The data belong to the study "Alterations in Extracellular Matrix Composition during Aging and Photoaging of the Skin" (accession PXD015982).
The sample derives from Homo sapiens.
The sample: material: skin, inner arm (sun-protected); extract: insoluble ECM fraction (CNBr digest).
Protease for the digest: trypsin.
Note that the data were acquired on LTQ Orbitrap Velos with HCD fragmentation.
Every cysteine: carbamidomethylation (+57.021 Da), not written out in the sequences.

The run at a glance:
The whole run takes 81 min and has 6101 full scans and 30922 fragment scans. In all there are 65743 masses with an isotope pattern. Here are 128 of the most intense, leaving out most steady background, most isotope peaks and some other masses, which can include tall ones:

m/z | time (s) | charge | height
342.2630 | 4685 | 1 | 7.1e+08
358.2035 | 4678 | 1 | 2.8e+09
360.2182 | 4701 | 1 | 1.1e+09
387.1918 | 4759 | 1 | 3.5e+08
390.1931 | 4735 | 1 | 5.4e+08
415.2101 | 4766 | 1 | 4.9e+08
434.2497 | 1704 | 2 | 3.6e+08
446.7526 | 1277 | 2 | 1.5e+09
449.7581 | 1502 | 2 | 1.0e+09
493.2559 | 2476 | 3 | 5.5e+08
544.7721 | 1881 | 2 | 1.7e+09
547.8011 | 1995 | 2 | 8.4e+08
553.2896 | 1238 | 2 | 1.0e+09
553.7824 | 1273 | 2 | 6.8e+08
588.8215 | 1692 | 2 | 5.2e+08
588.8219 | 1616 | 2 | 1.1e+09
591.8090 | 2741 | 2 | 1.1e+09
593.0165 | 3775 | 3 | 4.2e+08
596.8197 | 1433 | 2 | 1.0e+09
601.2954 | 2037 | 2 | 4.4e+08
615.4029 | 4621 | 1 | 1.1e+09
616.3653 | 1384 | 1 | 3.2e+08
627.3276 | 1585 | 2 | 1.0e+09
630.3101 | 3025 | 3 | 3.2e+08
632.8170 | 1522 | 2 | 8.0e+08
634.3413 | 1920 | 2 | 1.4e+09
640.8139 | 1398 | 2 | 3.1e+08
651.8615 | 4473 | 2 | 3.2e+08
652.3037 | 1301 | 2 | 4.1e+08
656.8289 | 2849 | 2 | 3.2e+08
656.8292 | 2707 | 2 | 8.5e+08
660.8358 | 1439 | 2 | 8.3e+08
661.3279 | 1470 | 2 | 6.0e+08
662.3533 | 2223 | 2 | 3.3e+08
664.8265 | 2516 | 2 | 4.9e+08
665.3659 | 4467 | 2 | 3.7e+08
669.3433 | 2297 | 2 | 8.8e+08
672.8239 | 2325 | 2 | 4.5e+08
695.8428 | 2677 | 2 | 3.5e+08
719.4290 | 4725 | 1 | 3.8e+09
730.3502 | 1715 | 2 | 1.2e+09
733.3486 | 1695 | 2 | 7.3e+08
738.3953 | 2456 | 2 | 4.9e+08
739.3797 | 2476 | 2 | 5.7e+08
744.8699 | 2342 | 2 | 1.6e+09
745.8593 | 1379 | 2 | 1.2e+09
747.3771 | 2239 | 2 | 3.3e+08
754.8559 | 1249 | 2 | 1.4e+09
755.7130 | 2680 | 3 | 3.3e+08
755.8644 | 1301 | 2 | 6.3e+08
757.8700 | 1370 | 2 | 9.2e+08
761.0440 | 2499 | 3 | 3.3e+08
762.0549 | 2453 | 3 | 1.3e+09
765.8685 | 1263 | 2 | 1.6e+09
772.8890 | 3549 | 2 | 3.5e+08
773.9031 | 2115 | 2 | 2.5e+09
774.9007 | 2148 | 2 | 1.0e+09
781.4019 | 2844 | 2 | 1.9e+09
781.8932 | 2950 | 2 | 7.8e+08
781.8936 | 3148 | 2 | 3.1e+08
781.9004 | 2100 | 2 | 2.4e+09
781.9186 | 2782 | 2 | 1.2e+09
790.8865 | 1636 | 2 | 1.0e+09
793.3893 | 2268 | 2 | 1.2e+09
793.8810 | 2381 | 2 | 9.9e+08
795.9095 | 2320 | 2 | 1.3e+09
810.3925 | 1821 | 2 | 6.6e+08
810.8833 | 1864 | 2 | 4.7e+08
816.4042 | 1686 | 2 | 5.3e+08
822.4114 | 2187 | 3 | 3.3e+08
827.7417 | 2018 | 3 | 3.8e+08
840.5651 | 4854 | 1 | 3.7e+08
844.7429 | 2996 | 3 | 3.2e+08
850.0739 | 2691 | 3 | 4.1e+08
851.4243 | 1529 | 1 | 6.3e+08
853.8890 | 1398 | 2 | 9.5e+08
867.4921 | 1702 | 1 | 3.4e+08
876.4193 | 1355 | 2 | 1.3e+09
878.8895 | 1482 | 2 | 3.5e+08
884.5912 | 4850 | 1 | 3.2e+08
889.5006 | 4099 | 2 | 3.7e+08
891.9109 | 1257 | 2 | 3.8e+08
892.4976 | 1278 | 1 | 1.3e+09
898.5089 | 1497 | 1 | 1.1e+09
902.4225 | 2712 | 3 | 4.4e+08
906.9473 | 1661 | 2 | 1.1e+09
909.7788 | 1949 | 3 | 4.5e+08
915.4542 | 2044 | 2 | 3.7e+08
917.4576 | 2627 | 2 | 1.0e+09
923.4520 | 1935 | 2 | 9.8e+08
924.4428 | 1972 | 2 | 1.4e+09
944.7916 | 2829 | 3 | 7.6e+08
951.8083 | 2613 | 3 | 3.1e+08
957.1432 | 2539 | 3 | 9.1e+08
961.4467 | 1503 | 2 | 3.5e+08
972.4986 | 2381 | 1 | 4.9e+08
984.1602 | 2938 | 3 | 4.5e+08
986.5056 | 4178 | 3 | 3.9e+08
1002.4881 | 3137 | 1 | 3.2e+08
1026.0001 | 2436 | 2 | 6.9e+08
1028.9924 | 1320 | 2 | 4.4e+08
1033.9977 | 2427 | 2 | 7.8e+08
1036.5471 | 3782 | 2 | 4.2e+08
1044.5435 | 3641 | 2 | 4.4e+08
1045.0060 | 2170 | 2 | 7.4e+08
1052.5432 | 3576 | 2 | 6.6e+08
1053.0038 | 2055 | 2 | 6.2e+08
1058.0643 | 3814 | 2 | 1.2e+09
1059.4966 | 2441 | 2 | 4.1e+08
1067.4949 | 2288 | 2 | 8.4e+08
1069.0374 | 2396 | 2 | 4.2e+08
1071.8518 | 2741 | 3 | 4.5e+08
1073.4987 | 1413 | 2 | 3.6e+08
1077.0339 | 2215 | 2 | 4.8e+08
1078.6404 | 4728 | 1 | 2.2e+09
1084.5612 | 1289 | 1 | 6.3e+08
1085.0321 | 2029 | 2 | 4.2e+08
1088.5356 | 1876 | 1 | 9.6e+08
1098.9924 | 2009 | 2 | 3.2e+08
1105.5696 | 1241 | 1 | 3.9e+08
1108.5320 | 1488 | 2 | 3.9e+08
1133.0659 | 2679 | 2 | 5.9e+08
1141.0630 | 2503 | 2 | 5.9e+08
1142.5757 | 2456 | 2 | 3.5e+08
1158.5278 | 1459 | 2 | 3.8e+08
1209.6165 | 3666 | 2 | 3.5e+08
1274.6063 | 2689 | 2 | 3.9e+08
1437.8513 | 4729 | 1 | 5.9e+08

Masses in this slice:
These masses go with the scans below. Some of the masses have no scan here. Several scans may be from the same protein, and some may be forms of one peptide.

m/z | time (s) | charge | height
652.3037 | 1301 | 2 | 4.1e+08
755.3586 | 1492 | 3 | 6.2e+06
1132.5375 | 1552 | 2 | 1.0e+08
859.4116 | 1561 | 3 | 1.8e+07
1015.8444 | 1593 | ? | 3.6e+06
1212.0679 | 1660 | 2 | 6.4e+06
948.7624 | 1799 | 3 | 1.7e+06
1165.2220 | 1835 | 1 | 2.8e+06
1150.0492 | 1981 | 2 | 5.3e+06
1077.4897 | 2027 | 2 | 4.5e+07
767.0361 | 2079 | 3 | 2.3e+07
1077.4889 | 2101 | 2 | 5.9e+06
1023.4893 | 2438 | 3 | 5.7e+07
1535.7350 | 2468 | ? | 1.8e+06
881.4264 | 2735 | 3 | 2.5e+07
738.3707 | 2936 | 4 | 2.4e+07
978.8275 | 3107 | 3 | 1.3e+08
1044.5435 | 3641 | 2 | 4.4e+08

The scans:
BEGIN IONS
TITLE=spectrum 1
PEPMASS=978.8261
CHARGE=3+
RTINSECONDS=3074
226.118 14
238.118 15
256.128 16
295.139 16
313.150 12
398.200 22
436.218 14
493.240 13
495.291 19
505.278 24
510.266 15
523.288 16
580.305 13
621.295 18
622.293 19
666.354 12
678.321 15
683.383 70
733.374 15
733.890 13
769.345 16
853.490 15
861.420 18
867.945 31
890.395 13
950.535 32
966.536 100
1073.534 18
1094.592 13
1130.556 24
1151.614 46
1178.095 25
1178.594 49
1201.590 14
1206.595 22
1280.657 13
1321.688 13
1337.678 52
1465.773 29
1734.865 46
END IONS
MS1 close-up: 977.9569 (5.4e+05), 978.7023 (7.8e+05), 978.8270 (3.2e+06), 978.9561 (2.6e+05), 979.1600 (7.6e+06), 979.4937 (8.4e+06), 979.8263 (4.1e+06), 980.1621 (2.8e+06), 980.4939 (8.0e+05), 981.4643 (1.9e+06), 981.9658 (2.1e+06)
Assignments: {"internal QP": 226.118, "b3-H2O": 238.118, "b3": 256.128, "b4-H2O": 295.139, "b4": 313.150, "internal PGDK": 398.200, "internal PP(ox)GPA": 436.218, "internal PP(ox)GPAG": 493.240, "a6": 495.291, "b6-H2O": 505.278, "b6": 523.288, "b7": 580.305, "y7-NH3": 666.354, "y7": 683.383, "y9": 853.490, "y19^2": 867.945, "y10": 966.536, "y12": 1094.592, "y13": 1151.614, "y26^2": 1178.095, "y26^2 13C": 1178.594, "y27^2": 1206.595, "y14": 1280.657, "y15": 1337.678, "y16": 1465.773, "y19": 1734.865}
Match: GPTGPIGPP(ox)GPAGQPGDKGEGGAP(ox)GLP(ox)GIAGPR, probability 0.30; alternatively none of these, probability 0.70
Source protein: Collagen alpha-1(III) chain (COL3A1, P02461), if the peptide is right

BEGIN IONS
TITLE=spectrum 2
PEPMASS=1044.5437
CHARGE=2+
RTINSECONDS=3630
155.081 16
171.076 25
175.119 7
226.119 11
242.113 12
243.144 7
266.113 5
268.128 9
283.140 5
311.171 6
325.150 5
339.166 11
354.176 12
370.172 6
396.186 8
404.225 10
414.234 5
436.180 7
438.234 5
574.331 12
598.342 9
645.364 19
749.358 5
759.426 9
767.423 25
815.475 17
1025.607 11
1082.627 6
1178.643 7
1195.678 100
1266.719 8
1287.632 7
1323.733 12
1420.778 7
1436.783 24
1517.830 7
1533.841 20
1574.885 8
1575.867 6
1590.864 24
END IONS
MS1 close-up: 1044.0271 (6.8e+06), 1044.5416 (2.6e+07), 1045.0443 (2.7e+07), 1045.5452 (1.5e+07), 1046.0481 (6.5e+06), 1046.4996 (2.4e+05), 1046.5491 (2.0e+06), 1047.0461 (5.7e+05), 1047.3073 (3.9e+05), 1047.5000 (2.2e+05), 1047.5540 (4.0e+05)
Assignments: {"internal PG": 155.081, "internal P(ox)G": 171.076, "y1": 175.119, "internal PGA": 226.119, "b3": 242.113, "internal GPP(ox)": 268.128, "internal QGP": 283.140, "internal GPP(ox)G": 325.150, "internal PP(ox)GA": 339.166, "internal PGAQ": 354.176, "b5": 370.172, "internal QGPP(ox)": 396.186, "y4": 404.225, "internal P(ox)GPLG": 438.234, "y6": 574.331, "y13^2": 598.342, "y7": 645.364, "y17^2": 767.423, "y9": 815.475, "y11": 1025.607, "y12": 1082.627, "y13-NH3": 1178.643, "y13": 1195.678, "y14": 1266.719, "y15": 1323.733, "y16": 1436.783, "y17": 1533.841, "y18": 1590.864}
Match: GSPGAQGPP(ox)GAP(ox)GPLGIAGITGAR, probability 0.75; alternatively none of these, probability 0.25
Source protein: Collagen alpha-1(III) chain (COL3A1, P02461), if the peptide is right

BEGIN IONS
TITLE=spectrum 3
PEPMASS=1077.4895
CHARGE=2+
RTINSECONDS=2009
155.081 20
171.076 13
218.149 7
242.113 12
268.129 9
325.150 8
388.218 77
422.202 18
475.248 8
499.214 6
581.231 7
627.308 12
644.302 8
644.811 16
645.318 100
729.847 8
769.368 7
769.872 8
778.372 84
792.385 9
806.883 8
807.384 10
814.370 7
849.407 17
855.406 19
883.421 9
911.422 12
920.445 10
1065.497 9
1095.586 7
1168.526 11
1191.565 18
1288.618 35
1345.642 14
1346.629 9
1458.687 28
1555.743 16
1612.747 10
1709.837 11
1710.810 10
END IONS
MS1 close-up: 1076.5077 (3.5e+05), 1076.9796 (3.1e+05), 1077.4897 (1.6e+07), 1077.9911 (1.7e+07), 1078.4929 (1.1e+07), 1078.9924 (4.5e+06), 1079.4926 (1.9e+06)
Assignments: {"internal PG": 155.081, "internal P(ox)G": 171.076, "y2": 218.149, "internal P(ox)GA": 242.113, "internal GPP(ox)": 268.129, "internal GPP(ox)G": 325.150, "y4": 388.218, "internal PGPP(ox)G": 422.202, "y5": 475.248, "internal P(ox)GSP(ox)GA": 499.214, "b7-H2O": 581.231, "y7-H2O": 627.308, "y14^2": 644.811, "y7": 645.318, "y16^2": 729.847, "y17-H2O^2": 769.368, "y17-NH3^2": 769.872, "y17^2": 778.372, "y8": 792.385, "y18^2": 806.883, "y18^2 13C": 807.384, "y9": 849.407, "y19^2": 855.406, "y10": 920.445, "y13": 1191.565, "y14": 1288.618, "y15": 1345.642, "y16": 1458.687, "y17": 1555.743, "y18": 1612.747, "y19": 1709.837}
Match: GSDGQPGPP(ox)GPP(ox)GTAGFP(ox)GSP(ox)GAK, probability 0.75; alternatively none of these, probability 0.25
Source protein: Collagen alpha-1(III) chain (COL3A1, P02461), if the peptide is right

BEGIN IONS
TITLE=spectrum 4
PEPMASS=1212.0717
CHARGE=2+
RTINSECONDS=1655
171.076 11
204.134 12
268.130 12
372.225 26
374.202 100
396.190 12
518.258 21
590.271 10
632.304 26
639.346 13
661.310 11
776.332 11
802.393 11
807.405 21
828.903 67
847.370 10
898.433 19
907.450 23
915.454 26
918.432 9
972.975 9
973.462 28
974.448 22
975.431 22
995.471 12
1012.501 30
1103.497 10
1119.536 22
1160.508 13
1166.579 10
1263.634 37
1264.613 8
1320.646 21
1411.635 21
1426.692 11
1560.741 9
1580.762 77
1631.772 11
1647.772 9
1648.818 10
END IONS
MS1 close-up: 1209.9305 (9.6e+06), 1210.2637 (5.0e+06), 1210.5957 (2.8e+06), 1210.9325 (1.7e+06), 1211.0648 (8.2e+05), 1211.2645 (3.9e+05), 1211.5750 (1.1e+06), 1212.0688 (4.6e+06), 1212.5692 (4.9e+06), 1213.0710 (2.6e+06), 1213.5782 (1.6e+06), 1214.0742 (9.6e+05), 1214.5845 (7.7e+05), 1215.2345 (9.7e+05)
Assignments: {"internal P(ox)G": 171.076, "y2": 204.134, "internal P(ox)GP": 268.130, "y4": 374.202, "internal P(ox)GPQ": 396.190, "y6": 518.258, "internal P(ox)GPQGH": 590.271, "y7": 632.304, "b8": 776.332, "y9": 802.393, "b9": 847.370, "y10-NH3": 898.433, "y10": 915.454, "b11": 975.431, "y11-NH3": 995.471, "y11": 1012.501, "b12": 1103.497, "b13": 1160.508, "y13": 1166.579, "y14": 1263.634, "y15": 1320.646, "b16": 1411.635}
Match: GEP(ox)GPQGHAGAQGPPGPP(ox)GINGSP(ox)GGK, probability 0.65; alternatively none of these, probability 0.35
Source protein: Collagen alpha-1(III) chain (COL3A1, P02461), if the peptide is right

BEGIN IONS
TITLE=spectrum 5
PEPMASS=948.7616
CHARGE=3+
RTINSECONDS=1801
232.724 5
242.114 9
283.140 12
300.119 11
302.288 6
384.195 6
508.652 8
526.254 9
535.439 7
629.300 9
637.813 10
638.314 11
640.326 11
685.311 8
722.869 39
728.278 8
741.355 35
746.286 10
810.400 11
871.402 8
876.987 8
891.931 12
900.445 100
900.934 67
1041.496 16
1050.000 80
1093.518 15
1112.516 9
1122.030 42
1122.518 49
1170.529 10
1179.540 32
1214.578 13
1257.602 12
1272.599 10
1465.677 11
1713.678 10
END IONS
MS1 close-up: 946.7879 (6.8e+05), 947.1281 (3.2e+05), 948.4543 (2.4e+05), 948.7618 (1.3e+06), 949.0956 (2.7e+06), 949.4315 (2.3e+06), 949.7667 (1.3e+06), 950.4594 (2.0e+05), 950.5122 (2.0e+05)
Assignments: {"internal P(ox)GA": 242.114, "internal P(ox)GE": 300.119, "y13-NH3^2": 629.300, "y13^2": 637.813, "y13^2 13C": 638.314, "y15^2": 722.869, "y19-NH3^2": 891.931, "y19^2": 900.445, "y22-NH3^2": 1041.496, "y22^2": 1050.000, "y23^2": 1093.518, "y24^2": 1122.030, "y25-H2O^2": 1170.529, "y25^2": 1179.540, "y13-NH3": 1257.602}
Match: GEDGKDGSP(ox)GEP(ox)GANGLP(ox)GAAGERGAP(ox)GFR, probability 0.40; alternatively none of these, probability 0.60
Source protein: Collagen alpha-1(III) chain (COL3A1, P02461), if the peptide is right

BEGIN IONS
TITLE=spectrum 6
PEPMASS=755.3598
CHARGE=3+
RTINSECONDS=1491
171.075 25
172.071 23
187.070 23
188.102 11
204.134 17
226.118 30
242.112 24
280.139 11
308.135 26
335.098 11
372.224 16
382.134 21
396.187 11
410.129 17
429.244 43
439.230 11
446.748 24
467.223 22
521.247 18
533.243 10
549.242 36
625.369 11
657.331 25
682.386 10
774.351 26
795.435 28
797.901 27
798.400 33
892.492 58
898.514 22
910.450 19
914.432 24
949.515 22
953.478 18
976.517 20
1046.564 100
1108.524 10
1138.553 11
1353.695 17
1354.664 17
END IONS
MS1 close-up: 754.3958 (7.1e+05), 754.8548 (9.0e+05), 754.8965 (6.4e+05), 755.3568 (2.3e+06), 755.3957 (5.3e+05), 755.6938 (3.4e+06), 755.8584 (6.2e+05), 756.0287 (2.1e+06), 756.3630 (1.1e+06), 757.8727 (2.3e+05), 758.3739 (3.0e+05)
Assignments: {"internal P(ox)G": 171.075, "internal NG": 172.071, "b2": 187.070, "y2": 204.134, "internal PGA": 226.118, "internal GSP": 242.112, "internal P(ox)GH": 308.135, "y4": 372.224, "internal PGAP(ox)G": 396.187, "y5": 429.244, "y10^2": 446.748, "internal PGAP(ox)GA": 467.223, "internal P(ox)GAP(ox)GH": 549.242, "y7": 625.369, "y8": 682.386, "y9": 795.435, "y18^2": 797.901, "y18^2 13C": 798.400, "y10": 892.492, "y21^2": 910.450, "y11": 949.515, "y12": 1046.564, "y15": 1353.695}
Match: GENGSPGAP(ox)GAP(ox)GHPGPP(ox)GPVGPAGK, probability 0.40; alternatively none of these, probability 0.60
Source protein: Collagen alpha-1(III) chain (COL3A1, P02461), if the peptide is right

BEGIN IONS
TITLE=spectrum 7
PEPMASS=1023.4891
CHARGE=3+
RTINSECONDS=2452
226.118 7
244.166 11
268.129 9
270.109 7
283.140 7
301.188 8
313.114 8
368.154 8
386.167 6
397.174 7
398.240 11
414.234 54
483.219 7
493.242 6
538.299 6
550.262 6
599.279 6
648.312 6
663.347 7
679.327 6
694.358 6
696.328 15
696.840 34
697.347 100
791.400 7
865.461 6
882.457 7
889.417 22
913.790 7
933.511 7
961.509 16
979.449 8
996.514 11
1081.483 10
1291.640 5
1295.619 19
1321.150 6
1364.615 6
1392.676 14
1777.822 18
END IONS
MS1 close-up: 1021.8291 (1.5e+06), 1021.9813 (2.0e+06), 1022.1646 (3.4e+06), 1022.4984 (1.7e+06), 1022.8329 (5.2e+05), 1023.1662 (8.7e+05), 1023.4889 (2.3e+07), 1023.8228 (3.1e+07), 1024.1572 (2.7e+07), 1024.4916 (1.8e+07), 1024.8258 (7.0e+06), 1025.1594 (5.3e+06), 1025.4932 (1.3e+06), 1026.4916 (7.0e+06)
Assignments: {"internal PQ": 226.118, "y2": 244.166, "internal GPP(ox)": 268.129, "internal GPQ": 283.140, "y3": 301.188, "b4-H2O": 313.114, "internal P(ox)GTGG": 386.167, "internal PP(ox)GE": 397.174, "y4": 414.234, "internal P(ox)GTGGP": 483.219, "internal PP(ox)GPQ": 493.242, "internal PP(ox)GPQG": 550.262, "internal P(ox)GENGK": 599.279, "y13^2": 648.312, "y14^2": 696.840, "y7": 697.347, "y9": 882.457, "y19^2": 889.417, "y10": 996.514, "b14": 1291.640, "y13": 1295.619, "y28^2": 1321.150, "y14": 1392.676, "y19": 1777.822}
Match: GDTGPP(ox)GPQGLQGLP(ox)GTGGPP(ox)GENGKPGEP(ox)GPK, probability 0.30; alternatively none of these, probability 0.70
Source protein: Collagen alpha-1(III) chain (COL3A1, P02461), if the peptide is right

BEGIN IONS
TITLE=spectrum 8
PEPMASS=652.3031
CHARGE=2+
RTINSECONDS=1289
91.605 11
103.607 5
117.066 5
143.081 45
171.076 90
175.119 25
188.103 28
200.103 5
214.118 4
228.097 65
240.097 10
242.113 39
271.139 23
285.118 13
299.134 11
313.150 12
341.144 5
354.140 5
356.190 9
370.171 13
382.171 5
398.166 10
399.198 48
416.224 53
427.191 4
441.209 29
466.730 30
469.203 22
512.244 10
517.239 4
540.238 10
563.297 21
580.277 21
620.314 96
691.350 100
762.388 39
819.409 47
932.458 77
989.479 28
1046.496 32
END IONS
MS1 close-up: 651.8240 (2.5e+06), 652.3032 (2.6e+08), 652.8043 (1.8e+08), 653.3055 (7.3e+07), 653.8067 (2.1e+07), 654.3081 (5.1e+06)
Assignments: {"a2": 117.066, "internal AA": 143.081, "internal P(ox)G": 171.076, "y1": 175.119, "internal GAA": 200.103, "internal P(ox)GG": 228.097, "b3-H2O": 240.097, "internal P(ox)GA": 242.113, "internal GGP(ox)G": 285.118, "internal GP(ox)GA": 299.134, "internal P(ox)GAA": 313.150, "internal P(ox)GGP(ox)": 341.144, "b5-H2O": 354.140, "internal P(ox)GAAG": 370.171, "internal P(ox)GGP(ox)G": 398.166, "y4-NH3": 399.198, "y4": 416.224, "y10^2": 466.730, "internal P(ox)GGP(ox)GA": 469.203, "internal P(ox)GAAGF": 517.239, "y5": 563.297, "y13^2": 580.277, "y6": 620.314, "y7": 691.350, "y8": 762.388, "y9": 819.409, "y10": 932.458, "y11": 989.479, "y12": 1046.496}
Match: GSP(ox)GGP(ox)GAAGFP(ox)GAR, probability 0.75; alternatively none of these, probability 0.25
Source protein: Collagen alpha-1(III) chain (COL3A1, P02461), if the peptide is right

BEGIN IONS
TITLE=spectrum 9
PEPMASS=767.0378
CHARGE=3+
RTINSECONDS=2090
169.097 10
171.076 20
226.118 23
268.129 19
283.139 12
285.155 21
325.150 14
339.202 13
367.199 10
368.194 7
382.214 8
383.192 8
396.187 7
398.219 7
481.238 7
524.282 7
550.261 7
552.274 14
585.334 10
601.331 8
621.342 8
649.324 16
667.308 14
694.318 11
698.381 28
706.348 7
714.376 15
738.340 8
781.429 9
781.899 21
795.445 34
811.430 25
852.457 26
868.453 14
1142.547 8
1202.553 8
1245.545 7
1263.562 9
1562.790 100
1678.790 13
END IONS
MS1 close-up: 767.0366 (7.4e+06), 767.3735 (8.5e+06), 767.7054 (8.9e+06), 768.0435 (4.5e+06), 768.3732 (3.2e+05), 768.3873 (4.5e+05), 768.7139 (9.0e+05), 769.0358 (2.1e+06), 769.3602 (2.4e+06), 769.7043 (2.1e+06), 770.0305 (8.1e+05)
Assignments: {"internal AGP": 226.118, "internal GPP(ox)": 268.129, "internal GPQ": 283.139, "internal QGV": 285.155, "internal GGPP(ox)": 325.150, "internal PP(ox)GV": 367.199, "internal P(ox)GPQ": 396.187, "y8^2": 398.219, "internal PP(ox)GPQG": 550.261, "internal P(ox)GPQGV": 552.274, "y6": 585.334, "b8": 667.308, "y7": 698.381, "b9": 738.340, "y8": 795.445, "y9": 852.457, "b16-H2O": 1245.545, "b16": 1263.562}
Match: GEGGPP(ox)GVAGPP(ox)GGSGP(ox)AGPP(ox)GPQGVK, probability 0.15; alternatively GEGGPP(ox)GVAGPP(ox)GGSGPAGP(ox)P(ox)GPQGVK, probability 0.10; alternatively GEGGPP(ox)GVAGPP(ox)GGSGPAGPP(ox)GP(ox)QGVK, probability 0.05; alternatively none of these, probability 0.70
Localization is not certain.
Source protein: Collagen alpha-1(III) chain (COL3A1, P02461), if the peptide is right

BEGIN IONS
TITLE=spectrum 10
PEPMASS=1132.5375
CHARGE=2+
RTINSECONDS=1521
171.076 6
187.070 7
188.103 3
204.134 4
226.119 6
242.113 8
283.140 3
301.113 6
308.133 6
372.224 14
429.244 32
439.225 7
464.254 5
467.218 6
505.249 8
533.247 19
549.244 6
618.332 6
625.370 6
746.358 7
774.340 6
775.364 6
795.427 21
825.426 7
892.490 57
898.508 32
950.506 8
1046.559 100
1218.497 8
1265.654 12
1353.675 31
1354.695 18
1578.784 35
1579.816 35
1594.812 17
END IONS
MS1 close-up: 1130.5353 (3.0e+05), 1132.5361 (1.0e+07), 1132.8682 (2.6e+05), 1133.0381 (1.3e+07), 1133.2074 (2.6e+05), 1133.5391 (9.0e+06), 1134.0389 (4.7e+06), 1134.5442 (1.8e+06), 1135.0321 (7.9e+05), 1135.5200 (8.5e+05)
Assignments: {"internal P(ox)G": 171.076, "b2": 187.070, "y2": 204.134, "internal GAP": 226.119, "internal P(ox)GA": 242.113, "internal GAPG": 283.140, "b3": 301.113, "internal P(ox)GH": 308.133, "y4": 372.224, "y5": 429.244, "internal PGAP(ox)GH": 533.247, "y7": 625.370, "y9": 795.427, "y19^2": 825.426, "y10": 892.490, "y12": 1046.559, "b14": 1218.497, "y15": 1353.675, "y18": 1578.784}
Match: GENGSP(ox)GAPGAP(ox)GHPGPP(ox)GPVGPAGK, probability 0.30; alternatively GENGSPGAP(ox)GAP(ox)GHPGPP(ox)GPVGPAGK, probability 0.05; alternatively none of these, probability 0.65
Localization is not certain.
Source protein: Collagen alpha-1(III) chain (COL3A1, P02461), if the peptide is right

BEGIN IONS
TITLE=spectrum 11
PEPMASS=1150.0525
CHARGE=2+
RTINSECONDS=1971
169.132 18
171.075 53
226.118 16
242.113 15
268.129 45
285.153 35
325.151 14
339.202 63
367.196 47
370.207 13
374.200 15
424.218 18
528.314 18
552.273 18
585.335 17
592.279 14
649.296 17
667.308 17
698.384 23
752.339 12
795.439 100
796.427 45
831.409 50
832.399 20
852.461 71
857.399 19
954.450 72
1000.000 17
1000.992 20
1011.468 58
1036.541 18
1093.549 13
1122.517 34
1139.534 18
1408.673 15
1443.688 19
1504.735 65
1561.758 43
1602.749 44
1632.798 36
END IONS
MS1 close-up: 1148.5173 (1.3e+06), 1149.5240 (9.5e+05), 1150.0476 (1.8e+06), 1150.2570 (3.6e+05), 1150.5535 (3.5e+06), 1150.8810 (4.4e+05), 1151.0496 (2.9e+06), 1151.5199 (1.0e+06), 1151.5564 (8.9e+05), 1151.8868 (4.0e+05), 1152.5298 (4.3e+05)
Assignments: {"internal AGP": 226.118, "internal GP(ox)A": 242.113, "internal GPP(ox)": 268.129, "internal QGV": 285.153, "internal GGPP(ox)": 325.151, "internal PP(ox)GV": 367.196, "y5": 528.314, "y6": 585.335, "b8-H2O": 649.296, "b8": 667.308, "y7": 698.384, "y8": 795.439, "y9": 852.461, "y23^2": 1000.000, "y11": 1036.541, "y17": 1504.735, "y18": 1561.758, "y19": 1632.798}
Match: GEGGPP(ox)GVAGPP(ox)GGSGP(ox)AGPP(ox)GPQGVK, probability 0.35; alternatively none of these, probability 0.65
Source protein: Collagen alpha-1(III) chain (COL3A1, P02461), if the peptide is right

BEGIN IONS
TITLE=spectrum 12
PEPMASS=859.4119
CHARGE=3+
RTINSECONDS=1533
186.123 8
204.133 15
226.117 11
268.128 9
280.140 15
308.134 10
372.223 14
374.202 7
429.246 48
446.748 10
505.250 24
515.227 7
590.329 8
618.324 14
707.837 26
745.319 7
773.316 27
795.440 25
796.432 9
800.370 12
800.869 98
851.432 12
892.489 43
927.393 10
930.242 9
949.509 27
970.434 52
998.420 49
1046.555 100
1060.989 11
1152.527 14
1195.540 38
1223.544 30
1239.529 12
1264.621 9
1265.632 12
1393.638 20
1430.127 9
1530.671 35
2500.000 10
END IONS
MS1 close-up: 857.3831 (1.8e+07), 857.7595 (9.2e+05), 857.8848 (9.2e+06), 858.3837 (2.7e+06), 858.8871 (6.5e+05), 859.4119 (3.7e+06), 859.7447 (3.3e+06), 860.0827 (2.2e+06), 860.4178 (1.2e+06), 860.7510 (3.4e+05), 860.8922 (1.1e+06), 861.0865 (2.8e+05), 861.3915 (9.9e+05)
Assignments: {"y2-H2O": 186.123, "y2": 204.133, "internal PGA": 226.117, "internal GPP(ox)": 268.128, "internal P(ox)GH": 308.134, "y4": 372.223, "y5": 429.246, "y10^2": 446.748, "b5": 515.227, "a8": 745.319, "b8": 773.316, "y9": 795.440, "y10": 892.489, "b10": 927.393, "y11": 949.509, "a11": 970.434, "b11": 998.420, "y12": 1046.555, "a14": 1195.540, "b14": 1223.544, "b17": 1530.671}
Match: GDRGENGSPGAPGAP(ox)GHPGPP(ox)GPVGPAGK, probability 0.20; alternatively GDRGENGSPGAP(ox)GAPGHPGPP(ox)GPVGPAGK, probability 0.15; alternatively none of these, probability 0.65
Localization is not certain.
Source protein: Collagen alpha-1(III) chain (COL3A1, P02461), if the peptide is right

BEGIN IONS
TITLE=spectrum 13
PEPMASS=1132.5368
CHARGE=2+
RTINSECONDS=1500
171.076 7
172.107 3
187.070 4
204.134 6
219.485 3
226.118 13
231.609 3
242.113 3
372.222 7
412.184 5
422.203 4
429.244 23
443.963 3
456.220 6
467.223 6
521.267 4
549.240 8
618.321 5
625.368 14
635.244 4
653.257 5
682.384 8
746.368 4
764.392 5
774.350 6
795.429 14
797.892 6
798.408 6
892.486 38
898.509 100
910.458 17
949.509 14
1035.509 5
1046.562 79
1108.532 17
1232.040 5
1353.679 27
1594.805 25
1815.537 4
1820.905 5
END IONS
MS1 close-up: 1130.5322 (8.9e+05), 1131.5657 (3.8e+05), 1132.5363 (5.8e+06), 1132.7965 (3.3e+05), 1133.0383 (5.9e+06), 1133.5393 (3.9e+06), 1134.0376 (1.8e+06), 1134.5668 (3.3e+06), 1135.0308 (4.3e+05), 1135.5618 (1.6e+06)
Assignments: {"internal P(ox)G": 171.076, "b2": 187.070, "y2": 204.134, "internal PGA": 226.118, "internal GSP": 242.113, "y4": 372.222, "internal P(ox)GAP(ox)G": 412.184, "internal PGPP(ox)G": 422.203, "y5": 429.244, "internal PGAP(ox)GA": 467.223, "internal PP(ox)GPVG": 521.267, "internal P(ox)GAP(ox)GH": 549.240, "y7": 625.368, "b8-NH3": 653.257, "y8": 682.384, "y9": 795.429, "y18^2": 797.892, "y10": 892.486, "y21^2": 910.458, "y11": 949.509, "y12": 1046.562, "y15": 1353.679, "y18": 1594.805}
Match: GENGSPGAP(ox)GAP(ox)GHPGPP(ox)GPVGPAGK, probability 0.70; alternatively none of these, probability 0.30
Source protein: Collagen alpha-1(III) chain (COL3A1, P02461), if the peptide is right

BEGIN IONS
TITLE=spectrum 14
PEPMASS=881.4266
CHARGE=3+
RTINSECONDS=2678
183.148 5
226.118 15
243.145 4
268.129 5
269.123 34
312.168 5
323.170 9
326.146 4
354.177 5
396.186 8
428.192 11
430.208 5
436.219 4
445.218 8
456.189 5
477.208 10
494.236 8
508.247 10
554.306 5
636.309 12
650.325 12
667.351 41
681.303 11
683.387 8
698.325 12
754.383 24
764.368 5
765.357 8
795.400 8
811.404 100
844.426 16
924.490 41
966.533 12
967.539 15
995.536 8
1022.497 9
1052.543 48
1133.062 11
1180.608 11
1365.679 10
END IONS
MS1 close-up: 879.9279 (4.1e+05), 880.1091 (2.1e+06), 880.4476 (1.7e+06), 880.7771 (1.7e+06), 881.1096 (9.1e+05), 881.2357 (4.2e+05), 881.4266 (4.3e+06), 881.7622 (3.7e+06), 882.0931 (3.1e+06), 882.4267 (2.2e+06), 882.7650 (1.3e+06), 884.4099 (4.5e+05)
Assignments: {"internal PGA": 226.118, "internal P(ox)GP": 268.129, "internal PGN": 269.123, "y3-NH3": 312.168, "internal PGPA": 323.170, "internal GNPG": 326.146, "internal PAGQ": 354.177, "internal PGAP(ox)G": 396.186, "b5-NH3": 456.189, "internal PGNPGA": 494.236, "internal PGPAGQ": 508.247, "y6": 554.306, "y7-NH3": 650.325, "y7": 667.351, "b8-NH3": 681.303, "b8": 698.325, "y8": 754.383, "y9": 811.404, "y19^2": 844.426, "y10": 924.490, "y11": 995.536, "y12": 1052.543, "y13": 1180.608, "y15": 1365.679}
Match: GFPGNPGAP(ox)GSPGPAGQQGAIGSP(ox)GPAGPR, probability 0.35; alternatively none of these, probability 0.65
Source protein: Collagen alpha-1(III) chain (COL3A1, P02461), if the peptide is right

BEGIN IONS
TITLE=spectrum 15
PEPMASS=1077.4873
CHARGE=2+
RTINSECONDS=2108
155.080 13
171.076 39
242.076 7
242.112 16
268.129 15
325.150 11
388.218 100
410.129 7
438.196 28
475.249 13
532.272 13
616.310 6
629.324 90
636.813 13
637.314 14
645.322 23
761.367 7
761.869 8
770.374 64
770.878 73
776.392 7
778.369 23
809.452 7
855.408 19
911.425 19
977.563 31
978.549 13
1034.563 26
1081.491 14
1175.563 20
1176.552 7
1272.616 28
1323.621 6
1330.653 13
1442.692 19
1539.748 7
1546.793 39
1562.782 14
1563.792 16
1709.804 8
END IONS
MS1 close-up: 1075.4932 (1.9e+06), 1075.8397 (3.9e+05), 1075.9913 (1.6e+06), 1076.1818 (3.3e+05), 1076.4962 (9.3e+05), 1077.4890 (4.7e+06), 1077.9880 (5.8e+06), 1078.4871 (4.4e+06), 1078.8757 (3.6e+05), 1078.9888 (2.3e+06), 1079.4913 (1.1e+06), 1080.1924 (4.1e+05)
Assignments: {"internal GP": 155.080, "internal P(ox)G": 171.076, "b3-H2O": 242.076, "internal QP(ox)": 242.112, "internal P(ox)GP": 268.129, "internal GPP(ox)G": 325.150, "y4": 388.218, "internal P(ox)GPP(ox)G": 438.196, "y5": 475.249, "y6": 532.272, "y7": 629.324, "y14^2": 636.813, "y14^2 13C": 637.314, "y17-H2O^2": 761.367, "y17-H2O^2 13C": 761.869, "y17^2": 770.374, "y17^2 13C": 770.878, "y8": 776.392, "y19^2": 855.408, "y13": 1175.563, "y14": 1272.616, "y16": 1442.692, "y17": 1539.748, "y19": 1709.804}
Match: GSDGQP(ox)GPP(ox)GPP(ox)GTAGFPGSP(ox)GAK, probability 0.40; alternatively none of these, probability 0.60
Source protein: Collagen alpha-1(III) chain (COL3A1, P02461), if the peptide is right

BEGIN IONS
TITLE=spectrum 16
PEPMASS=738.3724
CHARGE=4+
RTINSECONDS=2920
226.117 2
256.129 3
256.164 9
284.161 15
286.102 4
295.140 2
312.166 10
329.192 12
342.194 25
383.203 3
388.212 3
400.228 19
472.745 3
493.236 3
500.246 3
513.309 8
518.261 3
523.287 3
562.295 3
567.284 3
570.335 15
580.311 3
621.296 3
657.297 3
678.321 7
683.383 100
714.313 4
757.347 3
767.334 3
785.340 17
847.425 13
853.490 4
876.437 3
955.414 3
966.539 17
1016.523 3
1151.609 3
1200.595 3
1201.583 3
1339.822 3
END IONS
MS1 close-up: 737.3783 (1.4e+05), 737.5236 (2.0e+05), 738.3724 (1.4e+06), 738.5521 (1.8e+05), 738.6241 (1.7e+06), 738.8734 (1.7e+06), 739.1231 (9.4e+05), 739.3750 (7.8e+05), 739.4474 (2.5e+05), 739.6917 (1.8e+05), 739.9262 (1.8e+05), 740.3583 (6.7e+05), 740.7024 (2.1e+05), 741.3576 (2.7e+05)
Assignments: {"internal GPA": 226.117, "b3": 256.129, "internal P(ox)GL": 284.161, "internal P(ox)GD": 286.102, "b4-H2O": 295.140, "y3-NH3": 312.166, "y3": 329.192, "y7^2": 342.194, "y4-NH3": 383.203, "y4": 400.228, "internal PP(ox)GPAG": 493.236, "y5": 513.309, "b6": 523.287, "b7-H2O": 562.295, "y6": 570.335, "b7": 580.311, "y7": 683.383, "b10": 847.425, "y9": 853.490, "y10": 966.539, "y13": 1151.609, "b14": 1200.595}
Match: GPTGPIGPP(ox)GPAGQP(ox)GDKGEGGAP(ox)GLP(ox)GIAGPR, probability 0.35; alternatively none of these, probability 0.65
Source protein: Collagen alpha-1(III) chain (COL3A1, P02461), if the peptide is right

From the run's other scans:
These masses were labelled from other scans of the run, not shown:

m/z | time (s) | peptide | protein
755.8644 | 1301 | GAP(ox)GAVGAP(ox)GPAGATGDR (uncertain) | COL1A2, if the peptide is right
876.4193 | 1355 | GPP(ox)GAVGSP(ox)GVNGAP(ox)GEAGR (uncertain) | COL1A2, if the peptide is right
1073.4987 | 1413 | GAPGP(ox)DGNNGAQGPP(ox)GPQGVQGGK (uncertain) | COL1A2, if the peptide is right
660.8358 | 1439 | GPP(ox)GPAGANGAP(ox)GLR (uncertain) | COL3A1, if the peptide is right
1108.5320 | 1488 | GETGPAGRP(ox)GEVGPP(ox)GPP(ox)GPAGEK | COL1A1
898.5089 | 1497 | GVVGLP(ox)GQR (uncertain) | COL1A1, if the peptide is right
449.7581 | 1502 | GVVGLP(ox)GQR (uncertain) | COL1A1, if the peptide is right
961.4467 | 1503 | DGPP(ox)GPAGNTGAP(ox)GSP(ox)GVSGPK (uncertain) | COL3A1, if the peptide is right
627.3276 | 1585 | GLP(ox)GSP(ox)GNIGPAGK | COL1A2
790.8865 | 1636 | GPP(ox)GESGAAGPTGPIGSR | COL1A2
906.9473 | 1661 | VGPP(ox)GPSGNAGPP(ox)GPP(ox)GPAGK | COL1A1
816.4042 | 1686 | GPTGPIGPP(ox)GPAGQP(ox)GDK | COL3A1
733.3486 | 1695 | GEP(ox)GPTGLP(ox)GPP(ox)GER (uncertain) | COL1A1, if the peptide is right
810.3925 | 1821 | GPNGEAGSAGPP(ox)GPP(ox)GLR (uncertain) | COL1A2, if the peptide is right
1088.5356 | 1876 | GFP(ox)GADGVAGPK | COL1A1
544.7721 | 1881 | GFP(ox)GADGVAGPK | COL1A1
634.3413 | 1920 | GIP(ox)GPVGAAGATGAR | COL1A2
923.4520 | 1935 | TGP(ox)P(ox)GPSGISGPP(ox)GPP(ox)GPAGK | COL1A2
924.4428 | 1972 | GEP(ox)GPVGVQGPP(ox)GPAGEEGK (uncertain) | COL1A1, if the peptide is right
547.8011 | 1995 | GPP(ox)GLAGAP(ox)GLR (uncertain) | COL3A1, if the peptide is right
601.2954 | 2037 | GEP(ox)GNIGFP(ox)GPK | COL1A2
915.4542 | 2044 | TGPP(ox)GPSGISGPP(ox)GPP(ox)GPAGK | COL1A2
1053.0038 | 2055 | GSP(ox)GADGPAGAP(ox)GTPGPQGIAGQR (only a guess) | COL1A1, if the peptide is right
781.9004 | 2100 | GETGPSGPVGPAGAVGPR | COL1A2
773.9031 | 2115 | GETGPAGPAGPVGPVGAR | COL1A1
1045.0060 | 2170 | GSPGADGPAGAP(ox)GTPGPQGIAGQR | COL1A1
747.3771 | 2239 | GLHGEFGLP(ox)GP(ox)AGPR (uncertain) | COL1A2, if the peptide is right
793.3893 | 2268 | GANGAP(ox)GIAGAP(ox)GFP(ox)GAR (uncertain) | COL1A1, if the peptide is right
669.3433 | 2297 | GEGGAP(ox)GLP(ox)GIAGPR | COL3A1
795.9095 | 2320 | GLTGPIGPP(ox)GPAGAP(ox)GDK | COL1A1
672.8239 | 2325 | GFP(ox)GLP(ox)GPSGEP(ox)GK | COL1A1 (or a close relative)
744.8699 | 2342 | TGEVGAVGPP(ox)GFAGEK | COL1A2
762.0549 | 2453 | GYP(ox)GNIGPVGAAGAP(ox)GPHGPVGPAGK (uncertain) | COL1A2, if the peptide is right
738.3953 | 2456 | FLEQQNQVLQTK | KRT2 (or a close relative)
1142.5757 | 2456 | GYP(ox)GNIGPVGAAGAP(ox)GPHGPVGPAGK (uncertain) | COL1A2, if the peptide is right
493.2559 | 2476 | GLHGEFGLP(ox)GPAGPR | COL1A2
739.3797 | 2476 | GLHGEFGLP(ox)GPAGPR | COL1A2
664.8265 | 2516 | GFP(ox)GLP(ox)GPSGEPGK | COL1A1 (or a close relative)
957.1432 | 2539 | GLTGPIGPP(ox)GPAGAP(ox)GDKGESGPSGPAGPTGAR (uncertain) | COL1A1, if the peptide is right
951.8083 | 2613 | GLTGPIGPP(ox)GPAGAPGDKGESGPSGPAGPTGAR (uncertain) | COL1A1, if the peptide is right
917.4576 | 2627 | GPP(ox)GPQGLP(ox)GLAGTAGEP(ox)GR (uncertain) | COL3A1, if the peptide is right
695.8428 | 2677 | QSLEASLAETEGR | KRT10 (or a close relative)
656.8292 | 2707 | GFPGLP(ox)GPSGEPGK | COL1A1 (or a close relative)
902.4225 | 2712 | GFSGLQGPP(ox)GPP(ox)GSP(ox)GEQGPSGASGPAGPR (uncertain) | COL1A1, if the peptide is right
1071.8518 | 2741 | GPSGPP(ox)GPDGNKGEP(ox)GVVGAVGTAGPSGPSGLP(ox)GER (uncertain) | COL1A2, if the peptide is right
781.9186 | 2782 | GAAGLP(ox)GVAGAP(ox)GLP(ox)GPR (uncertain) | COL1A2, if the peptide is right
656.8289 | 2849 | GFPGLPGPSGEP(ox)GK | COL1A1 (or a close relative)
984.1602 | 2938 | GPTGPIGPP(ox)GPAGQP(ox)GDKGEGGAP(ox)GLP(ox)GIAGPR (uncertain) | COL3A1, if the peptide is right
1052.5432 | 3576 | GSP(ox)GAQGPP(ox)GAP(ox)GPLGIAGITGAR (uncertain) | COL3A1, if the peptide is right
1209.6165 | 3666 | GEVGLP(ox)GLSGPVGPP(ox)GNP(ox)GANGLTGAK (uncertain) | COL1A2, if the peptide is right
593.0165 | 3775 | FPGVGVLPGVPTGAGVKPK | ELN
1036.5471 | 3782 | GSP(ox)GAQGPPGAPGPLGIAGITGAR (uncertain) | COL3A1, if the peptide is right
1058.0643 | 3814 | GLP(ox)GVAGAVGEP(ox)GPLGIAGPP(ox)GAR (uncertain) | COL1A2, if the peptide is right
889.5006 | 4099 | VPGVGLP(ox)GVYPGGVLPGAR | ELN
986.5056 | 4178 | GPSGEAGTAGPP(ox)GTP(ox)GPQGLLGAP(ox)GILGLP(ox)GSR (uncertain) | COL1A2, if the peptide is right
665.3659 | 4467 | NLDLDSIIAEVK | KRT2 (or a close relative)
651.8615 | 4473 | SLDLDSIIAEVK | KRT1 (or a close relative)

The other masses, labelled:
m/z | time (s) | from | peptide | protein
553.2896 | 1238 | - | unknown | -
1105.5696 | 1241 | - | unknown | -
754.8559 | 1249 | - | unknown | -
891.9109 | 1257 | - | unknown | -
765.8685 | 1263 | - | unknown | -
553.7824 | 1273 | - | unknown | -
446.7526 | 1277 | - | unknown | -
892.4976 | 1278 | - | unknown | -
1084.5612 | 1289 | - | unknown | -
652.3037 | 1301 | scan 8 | GSP(ox)GGP(ox)GAAGFP(ox)GAR (uncertain) | COL3A1, if the peptide is right
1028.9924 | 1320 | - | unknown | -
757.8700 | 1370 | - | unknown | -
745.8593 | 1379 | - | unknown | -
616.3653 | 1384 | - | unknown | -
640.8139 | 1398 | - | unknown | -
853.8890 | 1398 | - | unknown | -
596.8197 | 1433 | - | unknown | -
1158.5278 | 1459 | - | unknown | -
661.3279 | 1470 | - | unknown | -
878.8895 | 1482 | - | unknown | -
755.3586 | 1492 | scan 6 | GENGSPGAP(ox)GAP(ox)GHPGPP(ox)GPVGPAGK (only a guess) | COL3A1, if the peptide is right
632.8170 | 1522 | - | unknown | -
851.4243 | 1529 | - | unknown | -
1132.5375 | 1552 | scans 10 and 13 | GENGSPGAP(ox)GAP(ox)GHPGPP(ox)GPVGPAGK (uncertain) | COL3A1, if the peptide is right
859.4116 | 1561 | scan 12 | GDRGENGSPGAPGAP(ox)GHPGPP(ox)GPVGPAGK (only a guess) | COL3A1, if the peptide is right
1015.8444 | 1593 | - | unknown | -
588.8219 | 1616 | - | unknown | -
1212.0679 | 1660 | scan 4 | GEP(ox)GPQGHAGAQGPPGPP(ox)GINGSP(ox)GGK (uncertain) | COL3A1, if the peptide is right
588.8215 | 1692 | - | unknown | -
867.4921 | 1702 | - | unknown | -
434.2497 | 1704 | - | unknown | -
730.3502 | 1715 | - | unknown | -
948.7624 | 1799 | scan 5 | GEDGKDGSP(ox)GEP(ox)GANGLP(ox)GAAGERGAP(ox)GFR (only a guess) | COL3A1, if the peptide is right
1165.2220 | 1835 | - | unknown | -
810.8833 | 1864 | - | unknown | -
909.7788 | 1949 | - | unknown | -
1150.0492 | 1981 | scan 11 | GEGGPP(ox)GVAGPP(ox)GGSGP(ox)AGPP(ox)GPQGVK (only a guess) | COL3A1, if the peptide is right
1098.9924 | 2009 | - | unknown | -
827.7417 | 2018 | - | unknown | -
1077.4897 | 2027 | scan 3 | GSDGQPGPP(ox)GPP(ox)GTAGFP(ox)GSP(ox)GAK (uncertain) | COL3A1, if the peptide is right
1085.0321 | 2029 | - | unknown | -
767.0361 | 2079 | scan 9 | GEGGPP(ox)GVAGPP(ox)GGSGP(ox)AGPP(ox)GPQGVK (only a guess) | COL3A1, if the peptide is right
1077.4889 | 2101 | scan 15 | GSDGQP(ox)GPP(ox)GPP(ox)GTAGFPGSP(ox)GAK (only a guess) | COL3A1, if the peptide is right
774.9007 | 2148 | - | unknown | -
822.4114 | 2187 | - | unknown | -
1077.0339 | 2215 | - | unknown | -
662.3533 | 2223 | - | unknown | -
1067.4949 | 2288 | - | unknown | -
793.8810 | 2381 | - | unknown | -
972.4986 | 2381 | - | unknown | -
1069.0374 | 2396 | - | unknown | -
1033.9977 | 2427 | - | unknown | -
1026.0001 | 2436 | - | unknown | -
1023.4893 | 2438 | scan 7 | GDTGPP(ox)GPQGLQGLP(ox)GTGGPP(ox)GENGKPGEP(ox)GPK (only a guess) | COL3A1, if the peptide is right
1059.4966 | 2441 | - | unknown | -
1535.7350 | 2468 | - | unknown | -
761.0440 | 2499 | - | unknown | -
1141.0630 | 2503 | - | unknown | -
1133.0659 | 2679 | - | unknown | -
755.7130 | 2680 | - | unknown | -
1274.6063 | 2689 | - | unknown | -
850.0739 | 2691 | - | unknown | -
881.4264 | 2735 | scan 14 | GFPGNPGAP(ox)GSPGPAGQQGAIGSP(ox)GPAGPR (only a guess) | COL3A1, if the peptide is right
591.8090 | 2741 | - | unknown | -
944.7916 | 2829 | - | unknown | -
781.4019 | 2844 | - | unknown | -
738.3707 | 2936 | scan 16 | GPTGPIGPP(ox)GPAGQP(ox)GDKGEGGAP(ox)GLP(ox)GIAGPR (only a guess) | COL3A1, if the peptide is right
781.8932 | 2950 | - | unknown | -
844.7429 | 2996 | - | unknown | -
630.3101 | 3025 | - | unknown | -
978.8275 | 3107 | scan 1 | GPTGPIGPP(ox)GPAGQPGDKGEGGAP(ox)GLP(ox)GIAGPR (only a guess) | COL3A1, if the peptide is right
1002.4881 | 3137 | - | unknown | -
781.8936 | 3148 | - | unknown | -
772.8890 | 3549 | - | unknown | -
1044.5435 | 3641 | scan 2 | GSPGAQGPP(ox)GAP(ox)GPLGIAGITGAR (uncertain) | COL3A1, if the peptide is right
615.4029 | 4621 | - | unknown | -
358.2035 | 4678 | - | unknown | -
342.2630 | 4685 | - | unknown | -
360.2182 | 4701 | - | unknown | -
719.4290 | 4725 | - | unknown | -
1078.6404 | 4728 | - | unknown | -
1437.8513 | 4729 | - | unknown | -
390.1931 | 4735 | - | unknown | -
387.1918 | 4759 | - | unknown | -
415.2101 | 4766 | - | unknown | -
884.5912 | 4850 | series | likely a PEG-type polymer or detergent, in a series 44.026 Da apart in neutral mass | -
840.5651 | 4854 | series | likely a PEG-type polymer or detergent, in a series 44.026 Da apart in neutral mass | -